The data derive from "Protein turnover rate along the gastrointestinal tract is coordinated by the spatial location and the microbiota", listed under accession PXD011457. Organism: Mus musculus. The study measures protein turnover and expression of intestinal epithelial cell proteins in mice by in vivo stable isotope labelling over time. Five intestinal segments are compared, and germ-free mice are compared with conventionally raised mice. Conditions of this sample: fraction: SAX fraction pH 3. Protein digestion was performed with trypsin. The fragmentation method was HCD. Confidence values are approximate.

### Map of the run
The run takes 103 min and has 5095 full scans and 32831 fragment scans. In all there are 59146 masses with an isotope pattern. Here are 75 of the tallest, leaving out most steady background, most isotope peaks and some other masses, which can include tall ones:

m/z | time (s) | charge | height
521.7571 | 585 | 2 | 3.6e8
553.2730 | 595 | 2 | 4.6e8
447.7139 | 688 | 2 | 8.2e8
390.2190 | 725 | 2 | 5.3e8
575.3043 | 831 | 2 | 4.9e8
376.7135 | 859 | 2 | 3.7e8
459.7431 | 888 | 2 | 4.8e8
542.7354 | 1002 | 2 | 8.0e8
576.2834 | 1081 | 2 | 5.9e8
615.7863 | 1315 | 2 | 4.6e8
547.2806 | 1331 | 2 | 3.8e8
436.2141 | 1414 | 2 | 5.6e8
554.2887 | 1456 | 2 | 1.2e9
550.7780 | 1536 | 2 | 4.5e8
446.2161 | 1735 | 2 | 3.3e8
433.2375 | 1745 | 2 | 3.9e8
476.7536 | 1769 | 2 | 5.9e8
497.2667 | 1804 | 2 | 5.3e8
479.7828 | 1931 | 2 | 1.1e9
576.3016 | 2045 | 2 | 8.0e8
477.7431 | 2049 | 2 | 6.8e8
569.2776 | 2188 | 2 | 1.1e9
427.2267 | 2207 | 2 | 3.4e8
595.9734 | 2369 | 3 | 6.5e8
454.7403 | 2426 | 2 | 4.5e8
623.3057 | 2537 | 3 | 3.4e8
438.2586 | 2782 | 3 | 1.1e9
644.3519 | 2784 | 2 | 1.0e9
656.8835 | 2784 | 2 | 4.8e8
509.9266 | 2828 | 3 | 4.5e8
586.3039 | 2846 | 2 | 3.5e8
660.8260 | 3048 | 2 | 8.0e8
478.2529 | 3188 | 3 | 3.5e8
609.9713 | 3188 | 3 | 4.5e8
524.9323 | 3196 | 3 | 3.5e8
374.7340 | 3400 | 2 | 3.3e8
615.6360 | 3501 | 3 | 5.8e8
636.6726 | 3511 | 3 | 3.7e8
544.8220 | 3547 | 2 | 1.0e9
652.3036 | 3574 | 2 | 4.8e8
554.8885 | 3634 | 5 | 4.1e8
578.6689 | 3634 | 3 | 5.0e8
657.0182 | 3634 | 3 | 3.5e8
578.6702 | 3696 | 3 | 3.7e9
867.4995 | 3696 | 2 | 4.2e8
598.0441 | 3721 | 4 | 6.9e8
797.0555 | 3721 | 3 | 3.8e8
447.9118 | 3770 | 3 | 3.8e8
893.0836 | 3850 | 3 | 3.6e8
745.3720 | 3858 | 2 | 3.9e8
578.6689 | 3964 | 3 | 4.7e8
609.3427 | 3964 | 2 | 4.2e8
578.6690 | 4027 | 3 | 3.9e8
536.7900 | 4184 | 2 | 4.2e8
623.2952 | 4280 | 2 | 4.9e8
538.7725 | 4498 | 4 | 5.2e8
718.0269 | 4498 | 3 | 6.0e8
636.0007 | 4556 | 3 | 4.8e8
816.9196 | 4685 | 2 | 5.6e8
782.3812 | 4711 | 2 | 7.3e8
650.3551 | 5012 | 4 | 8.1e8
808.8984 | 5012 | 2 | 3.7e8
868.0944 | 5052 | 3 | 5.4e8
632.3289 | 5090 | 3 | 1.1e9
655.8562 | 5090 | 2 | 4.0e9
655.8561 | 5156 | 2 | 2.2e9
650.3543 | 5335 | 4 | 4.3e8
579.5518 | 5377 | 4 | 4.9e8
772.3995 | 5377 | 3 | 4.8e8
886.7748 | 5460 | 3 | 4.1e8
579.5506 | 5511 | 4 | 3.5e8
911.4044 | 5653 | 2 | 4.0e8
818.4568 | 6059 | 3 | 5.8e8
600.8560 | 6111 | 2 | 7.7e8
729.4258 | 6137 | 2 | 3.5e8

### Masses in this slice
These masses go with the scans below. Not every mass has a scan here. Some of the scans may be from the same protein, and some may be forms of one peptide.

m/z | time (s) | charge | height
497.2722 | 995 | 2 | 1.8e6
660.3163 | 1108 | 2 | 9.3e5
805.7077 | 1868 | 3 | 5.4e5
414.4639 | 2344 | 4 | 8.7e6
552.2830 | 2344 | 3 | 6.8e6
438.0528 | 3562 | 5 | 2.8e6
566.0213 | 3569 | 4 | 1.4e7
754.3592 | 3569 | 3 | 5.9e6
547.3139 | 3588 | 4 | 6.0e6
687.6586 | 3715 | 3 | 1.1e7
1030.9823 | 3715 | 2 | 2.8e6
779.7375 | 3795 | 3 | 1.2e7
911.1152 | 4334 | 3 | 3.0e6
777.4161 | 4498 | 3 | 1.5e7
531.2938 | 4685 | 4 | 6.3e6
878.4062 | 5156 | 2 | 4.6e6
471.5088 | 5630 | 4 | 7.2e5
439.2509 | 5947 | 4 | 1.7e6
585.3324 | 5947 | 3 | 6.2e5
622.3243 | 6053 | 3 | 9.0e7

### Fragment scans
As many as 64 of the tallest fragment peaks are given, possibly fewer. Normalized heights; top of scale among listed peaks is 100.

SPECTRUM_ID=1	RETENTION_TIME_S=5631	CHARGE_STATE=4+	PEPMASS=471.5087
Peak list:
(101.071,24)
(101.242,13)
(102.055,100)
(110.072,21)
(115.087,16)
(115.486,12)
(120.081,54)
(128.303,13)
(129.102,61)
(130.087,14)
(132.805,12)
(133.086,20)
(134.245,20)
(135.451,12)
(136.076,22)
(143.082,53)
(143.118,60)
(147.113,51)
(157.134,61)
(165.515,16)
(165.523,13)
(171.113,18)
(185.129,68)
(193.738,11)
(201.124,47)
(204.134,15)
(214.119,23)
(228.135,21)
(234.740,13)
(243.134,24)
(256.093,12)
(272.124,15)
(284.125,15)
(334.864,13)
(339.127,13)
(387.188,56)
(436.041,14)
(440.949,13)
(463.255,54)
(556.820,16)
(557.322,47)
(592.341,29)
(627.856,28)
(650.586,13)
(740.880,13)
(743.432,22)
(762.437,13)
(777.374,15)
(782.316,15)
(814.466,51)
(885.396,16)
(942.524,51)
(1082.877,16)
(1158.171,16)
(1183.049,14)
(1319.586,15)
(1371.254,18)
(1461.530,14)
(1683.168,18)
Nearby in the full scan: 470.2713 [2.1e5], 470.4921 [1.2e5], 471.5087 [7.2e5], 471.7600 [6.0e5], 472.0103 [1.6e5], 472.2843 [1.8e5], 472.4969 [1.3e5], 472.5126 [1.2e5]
Proposed sequence: LASDIEAAAVQAVRHFGK [very strong, 99%]
Source protein: GDH/6PGL endoplasmic bifunctional protein (H6pd, Q8CFX1)
Fragment assignments:
101.071	imm. Q
102.055	imm. E
110.072	imm. H
120.081	imm. F
129.102	y1-H2O
130.087	y1-NH3
147.113	y1
157.134	a2
185.129	b2
204.134	y2
214.119	int(AAA)
272.124	int(EAA)
387.188	b4
463.255	y8-NH3^2+
556.820	y10^2+
592.341	y11^2+
627.856	y12^2+
743.432	y6
814.466	y7
942.524	y8

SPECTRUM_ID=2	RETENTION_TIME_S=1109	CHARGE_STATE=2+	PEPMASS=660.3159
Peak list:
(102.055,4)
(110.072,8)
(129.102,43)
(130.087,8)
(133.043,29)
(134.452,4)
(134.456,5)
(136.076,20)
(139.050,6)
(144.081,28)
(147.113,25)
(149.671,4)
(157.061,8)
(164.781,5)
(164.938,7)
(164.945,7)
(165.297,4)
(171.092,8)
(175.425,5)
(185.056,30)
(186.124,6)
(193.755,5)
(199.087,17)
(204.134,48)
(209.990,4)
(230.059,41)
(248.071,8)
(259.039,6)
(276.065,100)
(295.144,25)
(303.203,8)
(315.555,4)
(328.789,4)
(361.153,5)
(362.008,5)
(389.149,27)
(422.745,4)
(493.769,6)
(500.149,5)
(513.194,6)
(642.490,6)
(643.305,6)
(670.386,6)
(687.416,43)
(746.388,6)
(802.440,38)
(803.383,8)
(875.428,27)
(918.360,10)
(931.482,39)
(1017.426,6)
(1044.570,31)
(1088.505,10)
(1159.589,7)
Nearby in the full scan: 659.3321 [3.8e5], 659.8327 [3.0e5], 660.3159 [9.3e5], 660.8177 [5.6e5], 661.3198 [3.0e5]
Proposed sequence: C(cam)DLEDERVVGK [very strong, 99%]
Source protein: Ras-related protein Rap-1A (Rap1a, P62835) (or a close relative)
Fragment assignments:
102.055	imm. E
129.102	y1-H2O
130.087	y1-NH3
133.043	a1
147.113	y1
186.124	y2-H2O
204.134	y2
248.071	a2
276.065	b2
303.203	y3
361.153	a3
389.149	b3
670.386	y6-NH3
687.416	y6
802.440	y7
918.360	b7
931.482	y8
1017.426	b8
1044.570	y9
1159.589	y10

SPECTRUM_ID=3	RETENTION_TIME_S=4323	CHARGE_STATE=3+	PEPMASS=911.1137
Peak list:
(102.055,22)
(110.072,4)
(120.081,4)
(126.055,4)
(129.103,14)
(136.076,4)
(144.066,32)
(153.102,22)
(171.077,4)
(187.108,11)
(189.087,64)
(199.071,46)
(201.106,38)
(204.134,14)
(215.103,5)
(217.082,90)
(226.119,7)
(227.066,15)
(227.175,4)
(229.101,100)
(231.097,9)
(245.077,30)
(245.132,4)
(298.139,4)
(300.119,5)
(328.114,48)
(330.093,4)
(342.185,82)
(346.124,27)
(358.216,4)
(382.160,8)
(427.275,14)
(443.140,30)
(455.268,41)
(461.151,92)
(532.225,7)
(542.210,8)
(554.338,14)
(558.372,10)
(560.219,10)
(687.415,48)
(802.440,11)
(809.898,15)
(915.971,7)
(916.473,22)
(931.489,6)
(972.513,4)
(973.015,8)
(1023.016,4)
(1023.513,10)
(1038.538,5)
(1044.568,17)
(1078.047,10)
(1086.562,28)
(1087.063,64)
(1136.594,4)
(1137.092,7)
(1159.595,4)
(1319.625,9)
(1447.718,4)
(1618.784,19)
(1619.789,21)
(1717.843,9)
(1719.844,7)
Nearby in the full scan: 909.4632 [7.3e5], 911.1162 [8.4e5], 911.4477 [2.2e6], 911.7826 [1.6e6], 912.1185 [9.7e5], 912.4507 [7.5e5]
Relative to scan 2, this peptide measures about 1411.70 Da heavier. Recurring here: scan 2's y2, y6, y7, y8, y9 and y10.
Proposed sequence: DTEDVPMILVGNKC(cam)DLEDERVVGK [very strong, 99%]
Source protein: Ras-related protein Rap-1A (Rap1a, P62835)
Fragment assignments:
102.055	imm. E
129.103	y1-H2O
187.108	y2-NH3
189.087	a2
199.071	b2-H2O
201.106	int(PM-CO)
204.134	y2
215.103	int(DV)
217.082	b2
227.066	int(ED-H2O)
227.175	int(IL)
229.101	int(PM)
231.097	int(TE)
245.077	int(ED)
245.132	int(MI)
328.114	b3-H2O
342.185	int(PMI)
346.124	b3
358.216	int(MIL)
443.140	b4-H2O
455.268	int(PMIL)
461.151	b4
532.225	a5
542.210	b5-H2O
554.338	int(PMILV)
558.372	y5
560.219	b5
687.415	y6
802.440	y7
809.898	y14^2+
915.971	y16^2+
931.489	y8
972.513	y17^2+
973.015	y17^2+ isotope
1044.568	y9
1078.047	y19-NH3^2+
1086.562	y19^2+
1087.063	y19^2+ isotope
1159.595	y10
1319.625	y11
1447.718	y12
1618.784	y14
1619.789	y14 isotope
1717.843	y15

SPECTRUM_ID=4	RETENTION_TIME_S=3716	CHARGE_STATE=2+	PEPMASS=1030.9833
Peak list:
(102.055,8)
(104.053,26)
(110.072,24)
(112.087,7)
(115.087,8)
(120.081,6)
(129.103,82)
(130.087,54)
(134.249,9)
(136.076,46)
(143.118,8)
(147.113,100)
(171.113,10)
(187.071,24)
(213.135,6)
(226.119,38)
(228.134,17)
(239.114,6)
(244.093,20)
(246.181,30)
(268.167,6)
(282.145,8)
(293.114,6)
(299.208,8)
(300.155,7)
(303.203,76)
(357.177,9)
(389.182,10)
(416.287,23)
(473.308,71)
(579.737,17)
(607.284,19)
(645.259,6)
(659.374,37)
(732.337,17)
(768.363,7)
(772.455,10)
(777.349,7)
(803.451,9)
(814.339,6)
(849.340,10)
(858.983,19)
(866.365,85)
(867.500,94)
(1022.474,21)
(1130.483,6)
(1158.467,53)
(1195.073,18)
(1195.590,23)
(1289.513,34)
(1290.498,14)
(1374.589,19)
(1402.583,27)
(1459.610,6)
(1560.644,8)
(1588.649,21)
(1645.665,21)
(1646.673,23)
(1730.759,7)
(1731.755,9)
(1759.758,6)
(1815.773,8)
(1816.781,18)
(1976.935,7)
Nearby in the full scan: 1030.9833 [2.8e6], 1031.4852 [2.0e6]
Proposed sequence: RTGYESGDYEMLGEGLGVK [very strong, 99%]
Source protein: Dynactin subunit 2 (Dctn2, Q99KJ8)
Fragment assignments:
102.055	imm. E
104.053	imm. M
112.087	imm. R-NH3
129.103	y1-H2O
130.087	y1-NH3
136.076	imm. Y
143.118	int(LG-CO)
147.113	y1
171.113	int(LG)
187.071	int(GE)
228.134	int(GLG)
244.093	int(GEG)
246.181	y2
282.145	int(LGE-H2O)
293.114	int(YE)
300.155	int(LGE)
303.203	y3
357.177	int(LGEG)
416.287	y4
473.308	y5
579.737	b10^2+
607.284	b5
645.259	b11^2+
659.374	y7
772.455	y8
814.339	b15-H2O^2+
849.340	b8-NH3
866.365	b8
1022.474	p-NH3^2+
1158.467	b10
1195.590	y11
1289.513	b11
1402.583	b12
1459.610	b13
1588.649	b14
1645.665	b15
1646.673	b15 isotope
1815.773	b17

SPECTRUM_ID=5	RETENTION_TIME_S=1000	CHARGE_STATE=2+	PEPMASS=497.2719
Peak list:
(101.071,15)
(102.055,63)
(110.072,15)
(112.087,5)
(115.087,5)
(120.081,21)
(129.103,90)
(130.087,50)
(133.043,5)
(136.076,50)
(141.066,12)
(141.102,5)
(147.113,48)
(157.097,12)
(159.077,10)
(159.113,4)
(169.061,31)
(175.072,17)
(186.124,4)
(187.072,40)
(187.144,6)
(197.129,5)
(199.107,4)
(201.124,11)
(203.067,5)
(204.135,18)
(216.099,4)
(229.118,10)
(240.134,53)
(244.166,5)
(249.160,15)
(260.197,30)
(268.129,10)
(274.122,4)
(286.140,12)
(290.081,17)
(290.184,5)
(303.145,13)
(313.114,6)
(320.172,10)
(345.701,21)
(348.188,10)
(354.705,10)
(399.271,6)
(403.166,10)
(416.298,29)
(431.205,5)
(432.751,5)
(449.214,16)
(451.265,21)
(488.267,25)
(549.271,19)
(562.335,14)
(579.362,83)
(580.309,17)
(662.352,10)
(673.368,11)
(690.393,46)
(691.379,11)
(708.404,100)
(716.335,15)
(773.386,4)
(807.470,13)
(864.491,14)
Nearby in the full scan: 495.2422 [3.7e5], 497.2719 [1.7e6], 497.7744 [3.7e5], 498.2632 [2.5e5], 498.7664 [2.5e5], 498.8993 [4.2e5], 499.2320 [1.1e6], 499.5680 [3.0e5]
Proposed sequence: EGVEYRIK [very strong, 99%]
Source protein: Rho GDP-dissociation inhibitor 1 (Arhgdia, Q99PT1)
Fragment assignments:
102.055	a1
112.087	imm. R-NH3
129.103	y1-H2O
130.087	y1-NH3
136.076	imm. Y
147.113	y1
157.097	int(GV)
159.077	a2
169.061	b2-H2O
187.072	b2
201.124	int(VE-CO)
229.118	int(VE)
260.197	y2
268.129	b3-H2O
286.140	b3
290.184	y4^2+
320.172	int(YR)
345.701	y5-H2O^2+
354.705	y5^2+
399.271	y3-NH3
416.298	y3
431.205	int(EYR-H2O)
432.751	y7^2+
449.214	int(EYR)
488.267	p-H2O^2+
562.335	y4-NH3
579.362	y4
690.393	y5-H2O
691.379	y5-NH3
708.404	y5
716.335	b6-H2O
807.470	y6
864.491	y7

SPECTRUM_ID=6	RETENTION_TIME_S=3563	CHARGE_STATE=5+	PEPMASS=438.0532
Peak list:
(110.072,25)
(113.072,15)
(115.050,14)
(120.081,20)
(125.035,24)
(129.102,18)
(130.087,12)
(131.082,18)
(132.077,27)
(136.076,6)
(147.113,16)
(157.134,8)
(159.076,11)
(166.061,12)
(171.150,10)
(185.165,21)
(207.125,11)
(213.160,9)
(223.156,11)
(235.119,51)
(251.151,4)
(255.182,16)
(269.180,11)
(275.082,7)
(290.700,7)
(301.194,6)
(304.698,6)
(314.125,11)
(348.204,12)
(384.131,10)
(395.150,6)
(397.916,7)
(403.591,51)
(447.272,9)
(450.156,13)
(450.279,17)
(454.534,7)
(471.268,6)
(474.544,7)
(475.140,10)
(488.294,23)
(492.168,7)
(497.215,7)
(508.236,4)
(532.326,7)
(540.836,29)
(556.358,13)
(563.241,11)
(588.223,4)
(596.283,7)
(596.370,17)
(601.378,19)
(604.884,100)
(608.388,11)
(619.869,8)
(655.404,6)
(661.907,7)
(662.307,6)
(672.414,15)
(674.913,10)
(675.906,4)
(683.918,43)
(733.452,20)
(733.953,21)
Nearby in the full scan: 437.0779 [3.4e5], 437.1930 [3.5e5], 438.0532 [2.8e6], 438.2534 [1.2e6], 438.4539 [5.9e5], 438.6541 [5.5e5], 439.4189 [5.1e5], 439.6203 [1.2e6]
Proposed sequence: NC(cam)PHIVVGTPGRILALARNK [very strong, 99%]
Source protein: Spliceosome RNA helicase Ddx39b (Ddx39b, Q9Z1N5)
Fragment assignments:
110.072	imm. H
129.102	y1-H2O
130.087	y1-NH3
131.082	y2^2+
147.113	y1
159.076	int(GT)
185.165	int(IV-CO)
207.125	int(PH-CO)
213.160	int(IV)
223.156	int(HI-CO)
235.119	int(PH)
251.151	int(HI)
275.082	b2
301.194	y5^2+
348.204	int(PHI)
395.150	int(C(cam)PH)
403.591	y11^3+
447.272	int(PHIV)
471.268	y4-NH3
488.294	y4
492.168	b4-NH3
508.236	int(C(cam)PHI)
556.358	y10^2+
596.370	y11-NH3^2+
601.378	y5
604.884	y11^2+
608.388	int(PGRILA)
655.404	y12^2+
672.414	y6
674.913	y13-H2O^2+
683.918	y13^2+
733.452	y14^2+
733.953	y14^2+ isotope

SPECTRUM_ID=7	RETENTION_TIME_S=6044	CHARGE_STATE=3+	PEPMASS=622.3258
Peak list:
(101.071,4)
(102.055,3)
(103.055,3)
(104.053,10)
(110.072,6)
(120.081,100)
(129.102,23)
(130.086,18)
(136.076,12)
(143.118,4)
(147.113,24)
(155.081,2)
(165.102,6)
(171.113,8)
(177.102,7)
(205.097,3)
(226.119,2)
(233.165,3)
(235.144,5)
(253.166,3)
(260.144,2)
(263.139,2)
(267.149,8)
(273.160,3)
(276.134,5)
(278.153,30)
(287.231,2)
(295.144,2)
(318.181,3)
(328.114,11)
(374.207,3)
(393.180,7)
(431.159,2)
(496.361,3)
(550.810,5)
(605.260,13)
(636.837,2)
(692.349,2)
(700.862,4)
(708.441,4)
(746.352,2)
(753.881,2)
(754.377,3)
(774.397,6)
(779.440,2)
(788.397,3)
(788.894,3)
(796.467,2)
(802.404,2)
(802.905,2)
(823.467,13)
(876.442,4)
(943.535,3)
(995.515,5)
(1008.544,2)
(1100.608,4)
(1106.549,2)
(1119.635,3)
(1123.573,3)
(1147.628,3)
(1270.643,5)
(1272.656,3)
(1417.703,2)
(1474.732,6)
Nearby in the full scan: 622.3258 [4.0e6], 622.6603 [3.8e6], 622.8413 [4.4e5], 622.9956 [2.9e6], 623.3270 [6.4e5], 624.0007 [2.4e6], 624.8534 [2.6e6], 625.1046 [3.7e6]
Proposed sequence: IGFFQGDIRLLPDDMK [very strong, 99%]
Source protein: Long-chain-fatty-acid--CoA ligase 5 (Acsl5, Q8JZR0)
Fragment assignments:
101.071	imm. Q
104.053	imm. M
120.081	imm. F
129.102	y1-H2O
130.086	y1-NH3
143.118	a2
147.113	y1
171.113	b2
177.102	int(GF-CO)
205.097	int(GF)
260.144	y2-H2O
267.149	int(FF-CO)
276.134	int(FQ)
278.153	y2
295.144	int(FF)
318.181	b3
328.114	int(PDD)
393.180	y3
496.361	int(IRLL)
550.810	y9^2+
605.260	y5
636.837	y11^2+
692.349	y12-NH3^2+
700.862	y12^2+
774.397	y13^2+
876.442	y15^2+
1100.608	y9
1119.635	a10
1147.628	b10
1272.656	y11

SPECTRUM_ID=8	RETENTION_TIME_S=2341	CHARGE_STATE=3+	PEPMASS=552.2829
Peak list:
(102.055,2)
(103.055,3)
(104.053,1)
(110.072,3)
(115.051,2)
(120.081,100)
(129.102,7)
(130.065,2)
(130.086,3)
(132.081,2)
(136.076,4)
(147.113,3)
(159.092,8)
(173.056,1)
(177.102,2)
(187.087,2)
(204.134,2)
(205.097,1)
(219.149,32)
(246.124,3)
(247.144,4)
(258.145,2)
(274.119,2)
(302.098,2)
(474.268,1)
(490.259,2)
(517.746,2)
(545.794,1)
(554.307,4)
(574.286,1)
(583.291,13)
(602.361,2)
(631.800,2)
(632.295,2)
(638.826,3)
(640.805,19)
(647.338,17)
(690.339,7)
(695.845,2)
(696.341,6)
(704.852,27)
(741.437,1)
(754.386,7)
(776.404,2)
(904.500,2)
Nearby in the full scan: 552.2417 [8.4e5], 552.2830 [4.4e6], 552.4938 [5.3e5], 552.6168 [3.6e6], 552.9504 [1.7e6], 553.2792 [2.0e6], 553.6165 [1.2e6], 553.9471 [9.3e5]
Proposed sequence: FVDGEWYRARVEK [very strong, 99%]
Source protein: Staphylococcal nuclease domain-containing protein 1 (Snd1, Q78PY7)
Fragment assignments:
102.055	imm. E
120.081	imm. F
129.102	y1-H2O
130.086	y1-NH3
136.076	imm. Y
147.113	y1
159.092	imm. W
173.056	int(DG)
219.149	a2
247.144	b2
258.145	y2-H2O
302.098	int(DGE)
545.794	y8-NH3^2+
554.307	y8^2+
602.361	y5
632.295	b10-NH3^2+
638.826	y10-NH3^2+
647.338	y10^2+
695.845	y11-H2O^2+
696.341	y11-NH3^2+
704.852	y11^2+
741.437	y6-NH3
754.386	y12^2+
904.500	y7-NH3

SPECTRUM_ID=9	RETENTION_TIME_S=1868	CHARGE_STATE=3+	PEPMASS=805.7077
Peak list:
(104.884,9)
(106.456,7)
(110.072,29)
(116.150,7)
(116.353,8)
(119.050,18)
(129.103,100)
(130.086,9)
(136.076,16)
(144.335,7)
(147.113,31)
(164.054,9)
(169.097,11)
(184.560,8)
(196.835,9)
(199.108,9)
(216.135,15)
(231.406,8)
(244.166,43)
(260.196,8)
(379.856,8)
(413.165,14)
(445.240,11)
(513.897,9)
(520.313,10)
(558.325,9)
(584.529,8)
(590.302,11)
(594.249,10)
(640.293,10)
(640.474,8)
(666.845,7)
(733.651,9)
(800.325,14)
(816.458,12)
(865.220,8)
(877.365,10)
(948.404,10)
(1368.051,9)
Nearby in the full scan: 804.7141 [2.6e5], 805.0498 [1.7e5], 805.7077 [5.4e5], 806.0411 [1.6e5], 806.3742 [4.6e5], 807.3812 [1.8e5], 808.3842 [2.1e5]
Proposed sequence: YC(cam)RPESQEHPEADPGAAPYLK [strong, 90%]
Source protein: a variant or close relative of Signal transducer and activator of transcription 3 (Stat3, P42227)
Fragment assignments:
110.072	imm. H
129.103	y1-H2O
130.086	y1-NH3
136.076	imm. Y
147.113	y1
260.196	y2
413.165	int(PEAD)
520.313	y4
594.249	b9^2+
800.325	b13^2+
816.458	y8
877.365	b15^2+
948.404	b17^2+

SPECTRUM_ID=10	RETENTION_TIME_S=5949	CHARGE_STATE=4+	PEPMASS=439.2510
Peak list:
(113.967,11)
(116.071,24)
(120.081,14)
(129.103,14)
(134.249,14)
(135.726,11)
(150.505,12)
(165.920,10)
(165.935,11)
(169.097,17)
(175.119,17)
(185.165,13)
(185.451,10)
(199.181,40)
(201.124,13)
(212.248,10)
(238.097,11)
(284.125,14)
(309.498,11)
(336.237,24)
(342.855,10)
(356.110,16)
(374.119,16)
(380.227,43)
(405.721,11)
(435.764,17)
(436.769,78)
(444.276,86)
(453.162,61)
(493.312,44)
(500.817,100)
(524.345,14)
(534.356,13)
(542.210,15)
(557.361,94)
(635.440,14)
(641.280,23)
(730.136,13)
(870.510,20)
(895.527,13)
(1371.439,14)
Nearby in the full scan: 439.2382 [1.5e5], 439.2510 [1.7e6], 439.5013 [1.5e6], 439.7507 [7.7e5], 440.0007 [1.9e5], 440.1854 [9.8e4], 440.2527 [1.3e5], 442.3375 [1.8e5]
Proposed sequence: EEDPAVLISEVLRRK [strong, 90%]
Source protein: Mitochondrial fission regulator 1-like (Mtfr1l, Q9CWE0)
Fragment assignments:
129.103	y1-H2O
169.097	int(PA)
201.124	int(IS)
284.125	int(DPA)
336.237	y5^2+
356.110	b3-H2O
374.119	b3
435.764	y7-NH3^2+
444.276	y7^2+
453.162	b4-H2O
500.817	y8^2+
542.210	b5
557.361	y9^2+
641.280	b6
870.510	y7-NH3

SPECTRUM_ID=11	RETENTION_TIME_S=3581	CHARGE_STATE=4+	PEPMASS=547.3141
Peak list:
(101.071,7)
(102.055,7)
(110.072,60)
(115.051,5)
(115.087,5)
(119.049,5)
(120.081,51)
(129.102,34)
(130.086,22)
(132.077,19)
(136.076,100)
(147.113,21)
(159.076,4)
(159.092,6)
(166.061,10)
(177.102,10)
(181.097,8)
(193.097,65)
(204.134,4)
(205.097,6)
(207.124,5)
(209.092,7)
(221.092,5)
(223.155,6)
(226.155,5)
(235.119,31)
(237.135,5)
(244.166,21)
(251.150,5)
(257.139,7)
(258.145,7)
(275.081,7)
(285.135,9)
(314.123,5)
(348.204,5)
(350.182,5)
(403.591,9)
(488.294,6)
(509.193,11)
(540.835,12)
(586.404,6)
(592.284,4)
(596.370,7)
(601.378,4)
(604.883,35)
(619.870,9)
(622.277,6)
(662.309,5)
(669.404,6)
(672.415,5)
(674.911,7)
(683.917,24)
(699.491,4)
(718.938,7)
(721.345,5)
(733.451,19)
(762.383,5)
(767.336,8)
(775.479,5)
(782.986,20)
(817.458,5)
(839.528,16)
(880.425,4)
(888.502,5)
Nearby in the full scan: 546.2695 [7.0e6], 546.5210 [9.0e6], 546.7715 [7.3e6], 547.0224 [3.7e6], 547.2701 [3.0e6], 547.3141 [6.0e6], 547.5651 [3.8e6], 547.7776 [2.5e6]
The same neutral mass as scan 6, at another charge and at about the same time. Recurring here: that scan's y1, y4, y5, y6, y11^2+, y11^3+, y13^2+ and y14^2+.
Proposed sequence: NC(cam)PHIVVGTPGRILALARNK [very strong, 99%]
Source protein: Spliceosome RNA helicase Ddx39b (Ddx39b, Q9Z1N5)
Fragment assignments:
110.072	imm. H
129.102	y1-H2O
130.086	y1-NH3
147.113	y1
258.145	int(VGT)
275.081	b2
348.204	int(PHI)
403.591	y11^3+
488.294	y4
509.193	b4
596.370	y11-NH3^2+
601.378	y5
604.883	y11^2+
622.277	b5
672.415	y6
674.911	y13-H2O^2+
683.917	y13^2+
721.345	b6
733.451	y14^2+
782.986	y15^2+
839.528	y16^2+

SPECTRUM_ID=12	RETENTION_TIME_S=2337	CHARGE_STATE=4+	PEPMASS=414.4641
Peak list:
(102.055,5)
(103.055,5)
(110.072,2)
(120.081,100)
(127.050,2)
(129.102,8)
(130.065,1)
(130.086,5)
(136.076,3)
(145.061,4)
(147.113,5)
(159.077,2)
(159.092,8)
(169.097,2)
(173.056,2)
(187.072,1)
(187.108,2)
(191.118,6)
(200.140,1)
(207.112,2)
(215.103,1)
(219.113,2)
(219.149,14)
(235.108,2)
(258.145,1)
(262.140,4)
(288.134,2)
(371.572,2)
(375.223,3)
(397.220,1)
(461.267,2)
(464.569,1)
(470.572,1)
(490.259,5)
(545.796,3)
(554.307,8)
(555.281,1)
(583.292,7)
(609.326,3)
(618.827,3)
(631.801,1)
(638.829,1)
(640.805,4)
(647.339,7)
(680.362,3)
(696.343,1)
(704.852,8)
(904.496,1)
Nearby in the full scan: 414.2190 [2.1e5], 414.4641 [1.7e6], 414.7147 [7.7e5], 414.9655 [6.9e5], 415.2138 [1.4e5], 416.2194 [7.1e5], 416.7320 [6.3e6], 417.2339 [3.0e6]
Same neutral mass as scan 8, at another charge and at about the same time. Shared peaks include that scan's y1, y8^2+, y10^2+ and y11^2+.
Proposed sequence: FVDGEWYRARVEK [very strong, 99%]
Source protein: Staphylococcal nuclease domain-containing protein 1 (Snd1, Q78PY7)
Fragment assignments:
102.055	imm. E
120.081	imm. F
129.102	y1-H2O
130.086	y1-NH3
136.076	imm. Y
145.061	int(DG-CO)
147.113	y1
159.077	int(GE-CO)
159.092	imm. W
173.056	int(DG)
187.072	int(GE)
187.108	int(VD-CO)
215.103	int(VD)
219.149	a2
258.145	y2-H2O
375.223	y3
461.267	y7^2+
545.796	y8-NH3^2+
554.307	y8^2+
618.827	y9^2+
631.801	b10-H2O^2+
638.829	y10-NH3^2+
647.339	y10^2+
696.343	y11-NH3^2+
704.852	y11^2+
904.496	y7-NH3

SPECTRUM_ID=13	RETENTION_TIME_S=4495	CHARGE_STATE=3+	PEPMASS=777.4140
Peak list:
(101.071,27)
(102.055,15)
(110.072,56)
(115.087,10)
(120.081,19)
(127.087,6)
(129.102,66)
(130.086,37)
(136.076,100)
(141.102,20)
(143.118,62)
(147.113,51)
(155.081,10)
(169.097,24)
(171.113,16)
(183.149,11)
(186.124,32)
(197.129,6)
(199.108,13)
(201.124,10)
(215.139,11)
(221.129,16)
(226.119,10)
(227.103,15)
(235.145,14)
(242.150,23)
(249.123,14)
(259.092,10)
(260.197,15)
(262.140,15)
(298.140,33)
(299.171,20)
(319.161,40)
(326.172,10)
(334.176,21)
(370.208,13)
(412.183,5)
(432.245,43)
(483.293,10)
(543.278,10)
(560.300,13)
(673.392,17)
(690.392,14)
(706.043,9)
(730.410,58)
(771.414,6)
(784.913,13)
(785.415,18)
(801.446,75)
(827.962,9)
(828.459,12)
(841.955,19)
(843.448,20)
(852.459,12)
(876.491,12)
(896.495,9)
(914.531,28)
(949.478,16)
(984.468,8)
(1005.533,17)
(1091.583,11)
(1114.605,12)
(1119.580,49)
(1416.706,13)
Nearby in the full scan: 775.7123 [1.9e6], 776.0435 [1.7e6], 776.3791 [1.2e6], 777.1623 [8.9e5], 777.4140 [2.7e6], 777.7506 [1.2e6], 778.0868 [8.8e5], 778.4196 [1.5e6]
Proposed sequence: GIYVTRVSEGGPAEIAGLQIGDK [very strong, 99%]
Source protein: Tax1-binding protein 3 (Tax1bp3, Q9DBG9)
Fragment assignments:
101.071	imm. Q
102.055	imm. E
127.087	int(GP-CO)
129.102	y1-H2O
130.086	y1-NH3
136.076	imm. Y
141.102	int(PA-CO)
143.118	a2
147.113	y1
155.081	int(GP)
169.097	int(PA)
171.113	b2
201.124	int(VT)
226.119	int(GPA)
242.150	int(LQ)
262.140	y2
298.140	int(PAE)
299.171	int(GLQ)
319.161	y3
334.176	b3
370.208	int(AGLQ)
432.245	y4
543.278	y5-NH3
560.300	y5
673.392	y6
690.392	b6
730.410	y7
771.414	p-H2O^3+
801.446	y8
876.491	b8
914.531	y9
1005.533	b9
1091.583	a11
1114.605	y11
1119.580	b11
1416.706	b14

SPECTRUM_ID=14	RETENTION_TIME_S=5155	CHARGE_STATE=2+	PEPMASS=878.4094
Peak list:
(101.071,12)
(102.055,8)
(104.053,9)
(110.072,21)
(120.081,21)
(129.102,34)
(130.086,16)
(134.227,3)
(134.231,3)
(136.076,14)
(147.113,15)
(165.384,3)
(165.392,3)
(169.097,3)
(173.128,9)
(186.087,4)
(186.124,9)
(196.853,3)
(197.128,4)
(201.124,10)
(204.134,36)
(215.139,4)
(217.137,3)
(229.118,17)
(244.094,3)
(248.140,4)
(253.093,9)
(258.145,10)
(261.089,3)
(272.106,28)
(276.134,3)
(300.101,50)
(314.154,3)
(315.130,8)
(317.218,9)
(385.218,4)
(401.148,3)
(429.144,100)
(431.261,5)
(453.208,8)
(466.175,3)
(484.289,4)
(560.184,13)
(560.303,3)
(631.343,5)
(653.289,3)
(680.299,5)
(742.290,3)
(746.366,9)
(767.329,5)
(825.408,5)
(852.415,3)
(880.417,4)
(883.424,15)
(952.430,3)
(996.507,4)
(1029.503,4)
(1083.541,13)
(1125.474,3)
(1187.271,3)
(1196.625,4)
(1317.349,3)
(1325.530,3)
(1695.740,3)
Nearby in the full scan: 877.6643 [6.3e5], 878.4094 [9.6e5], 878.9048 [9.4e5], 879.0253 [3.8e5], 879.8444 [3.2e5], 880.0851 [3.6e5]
Proposed sequence: C(pyrocam)GVEMLSLHDAENIGK [moderate, 70%]
Source protein: Long-chain-fatty-acid--CoA ligase 5 (Acsl5, Q8JZR0), if the peptide is right
Fragment assignments:
102.055	imm. E
104.053	imm. M
110.072	imm. H
129.102	y1-H2O
130.086	y1-NH3
147.113	y1
173.128	int(LS-CO)
186.124	y2-H2O
201.124	int(LS)
204.134	y2
229.118	int(VE)
244.094	int(EN)
253.093	int(HD)
261.089	int(EM)
272.106	a3
300.101	b3
315.130	int(AEN)
317.218	y3
401.148	a4
429.144	b4
431.261	y4
453.208	int(SLHD)
560.184	b5
560.303	y5
631.343	y6
742.290	b7-H2O
746.366	y7
883.424	y8
996.507	y9
1083.541	y10
1125.474	b10
1196.625	y11

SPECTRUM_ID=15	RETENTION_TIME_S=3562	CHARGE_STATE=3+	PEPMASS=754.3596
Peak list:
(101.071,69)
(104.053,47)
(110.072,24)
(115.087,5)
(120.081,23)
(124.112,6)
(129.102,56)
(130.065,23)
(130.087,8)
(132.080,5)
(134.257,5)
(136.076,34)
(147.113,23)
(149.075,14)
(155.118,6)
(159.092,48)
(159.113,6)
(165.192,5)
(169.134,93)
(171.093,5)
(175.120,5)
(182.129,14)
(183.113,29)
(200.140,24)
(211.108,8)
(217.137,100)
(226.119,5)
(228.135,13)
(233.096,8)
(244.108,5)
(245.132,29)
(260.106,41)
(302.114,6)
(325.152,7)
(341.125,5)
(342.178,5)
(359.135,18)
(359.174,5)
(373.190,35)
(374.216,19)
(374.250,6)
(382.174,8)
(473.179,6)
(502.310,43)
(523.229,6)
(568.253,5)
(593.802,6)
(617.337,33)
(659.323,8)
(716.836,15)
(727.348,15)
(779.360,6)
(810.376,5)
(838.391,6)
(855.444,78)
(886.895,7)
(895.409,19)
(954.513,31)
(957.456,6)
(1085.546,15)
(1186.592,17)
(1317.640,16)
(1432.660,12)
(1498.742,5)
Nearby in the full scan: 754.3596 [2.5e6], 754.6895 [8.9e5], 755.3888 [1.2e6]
Proposed sequence: IMQVNGWDMTMVTHDQARK [very strong, 99%]
Source protein: Tax1-binding protein 3 (Tax1bp3, Q9DBG9)
Fragment assignments:
101.071	imm. Q
104.053	imm. M
110.072	imm. H
129.102	y1-H2O
130.087	y1-NH3
147.113	y1
159.092	imm. W
200.140	int(QV-CO)
217.137	a2
228.135	int(QV)
233.096	int(MT)
244.108	int(GW)
245.132	b2
260.106	int(MQ)
302.114	int(WD)
342.178	int(QVN)
359.135	int(GWD)
359.174	int(MQV)
373.190	b3
374.250	y3
473.179	int(NGWD)
502.310	y4
593.802	y10^2+
617.337	y5
659.323	y11^2+
716.836	y12^2+
838.391	y14^2+
855.444	y7
886.895	y15-NH3^2+
895.409	y15^2+
954.513	y8
1085.546	y9
1186.592	y10
1317.640	y11
1432.660	y12

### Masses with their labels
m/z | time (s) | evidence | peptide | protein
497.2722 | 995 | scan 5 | EGVEYRIK | Arhgdia
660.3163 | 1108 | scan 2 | C(cam)DLEDERVVGK | Rap1a (or a close relative)
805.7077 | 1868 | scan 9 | YC(cam)RPESQEHPEADPGAAPYLK | a variant or close relative of Stat3
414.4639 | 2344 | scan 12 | FVDGEWYRARVEK | Snd1
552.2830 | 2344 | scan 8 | FVDGEWYRARVEK | Snd1
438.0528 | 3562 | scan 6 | NC(cam)PHIVVGTPGRILALARNK | Ddx39b
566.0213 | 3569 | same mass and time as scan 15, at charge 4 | IMQVNGWDMTMVTHDQARK | Tax1bp3
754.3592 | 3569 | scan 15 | IMQVNGWDMTMVTHDQARK | Tax1bp3
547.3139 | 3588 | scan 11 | NC(cam)PHIVVGTPGRILALARNK | Ddx39b
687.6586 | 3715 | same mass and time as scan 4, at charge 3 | RTGYESGDYEMLGEGLGVK | Dctn2
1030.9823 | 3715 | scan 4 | RTGYESGDYEMLGEGLGVK | Dctn2
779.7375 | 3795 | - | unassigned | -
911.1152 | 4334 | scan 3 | DTEDVPMILVGNKC(cam)DLEDERVVGK | Rap1a
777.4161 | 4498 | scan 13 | GIYVTRVSEGGPAEIAGLQIGDK | Tax1bp3
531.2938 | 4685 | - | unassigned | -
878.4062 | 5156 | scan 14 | C(pyrocam)GVEMLSLHDAENIGK (uncertain) | Acsl5, if the peptide is right
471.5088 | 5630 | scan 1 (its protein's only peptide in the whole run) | LASDIEAAAVQAVRHFGK | H6pd (rests on one peptide)
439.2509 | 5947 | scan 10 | EEDPAVLISEVLRRK | Mtfr1l
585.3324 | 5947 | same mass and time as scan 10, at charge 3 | EEDPAVLISEVLRRK | Mtfr1l
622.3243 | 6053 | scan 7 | IGFFQGDIRLLPDDMK | Acsl5

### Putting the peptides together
- Scans 2 and 3: 2 peptides of Ras-related protein Rap-1A (Rap1a, P62835). These scans cover residues 105-128 of its 184 residues. 1 of the peptides could also come from a close relative.
- Scans 13 and 15: 2 peptides of Tax1-binding protein 3 (Tax1bp3, Q9DBG9). These scans cover residues 54-95 of its 124 residues.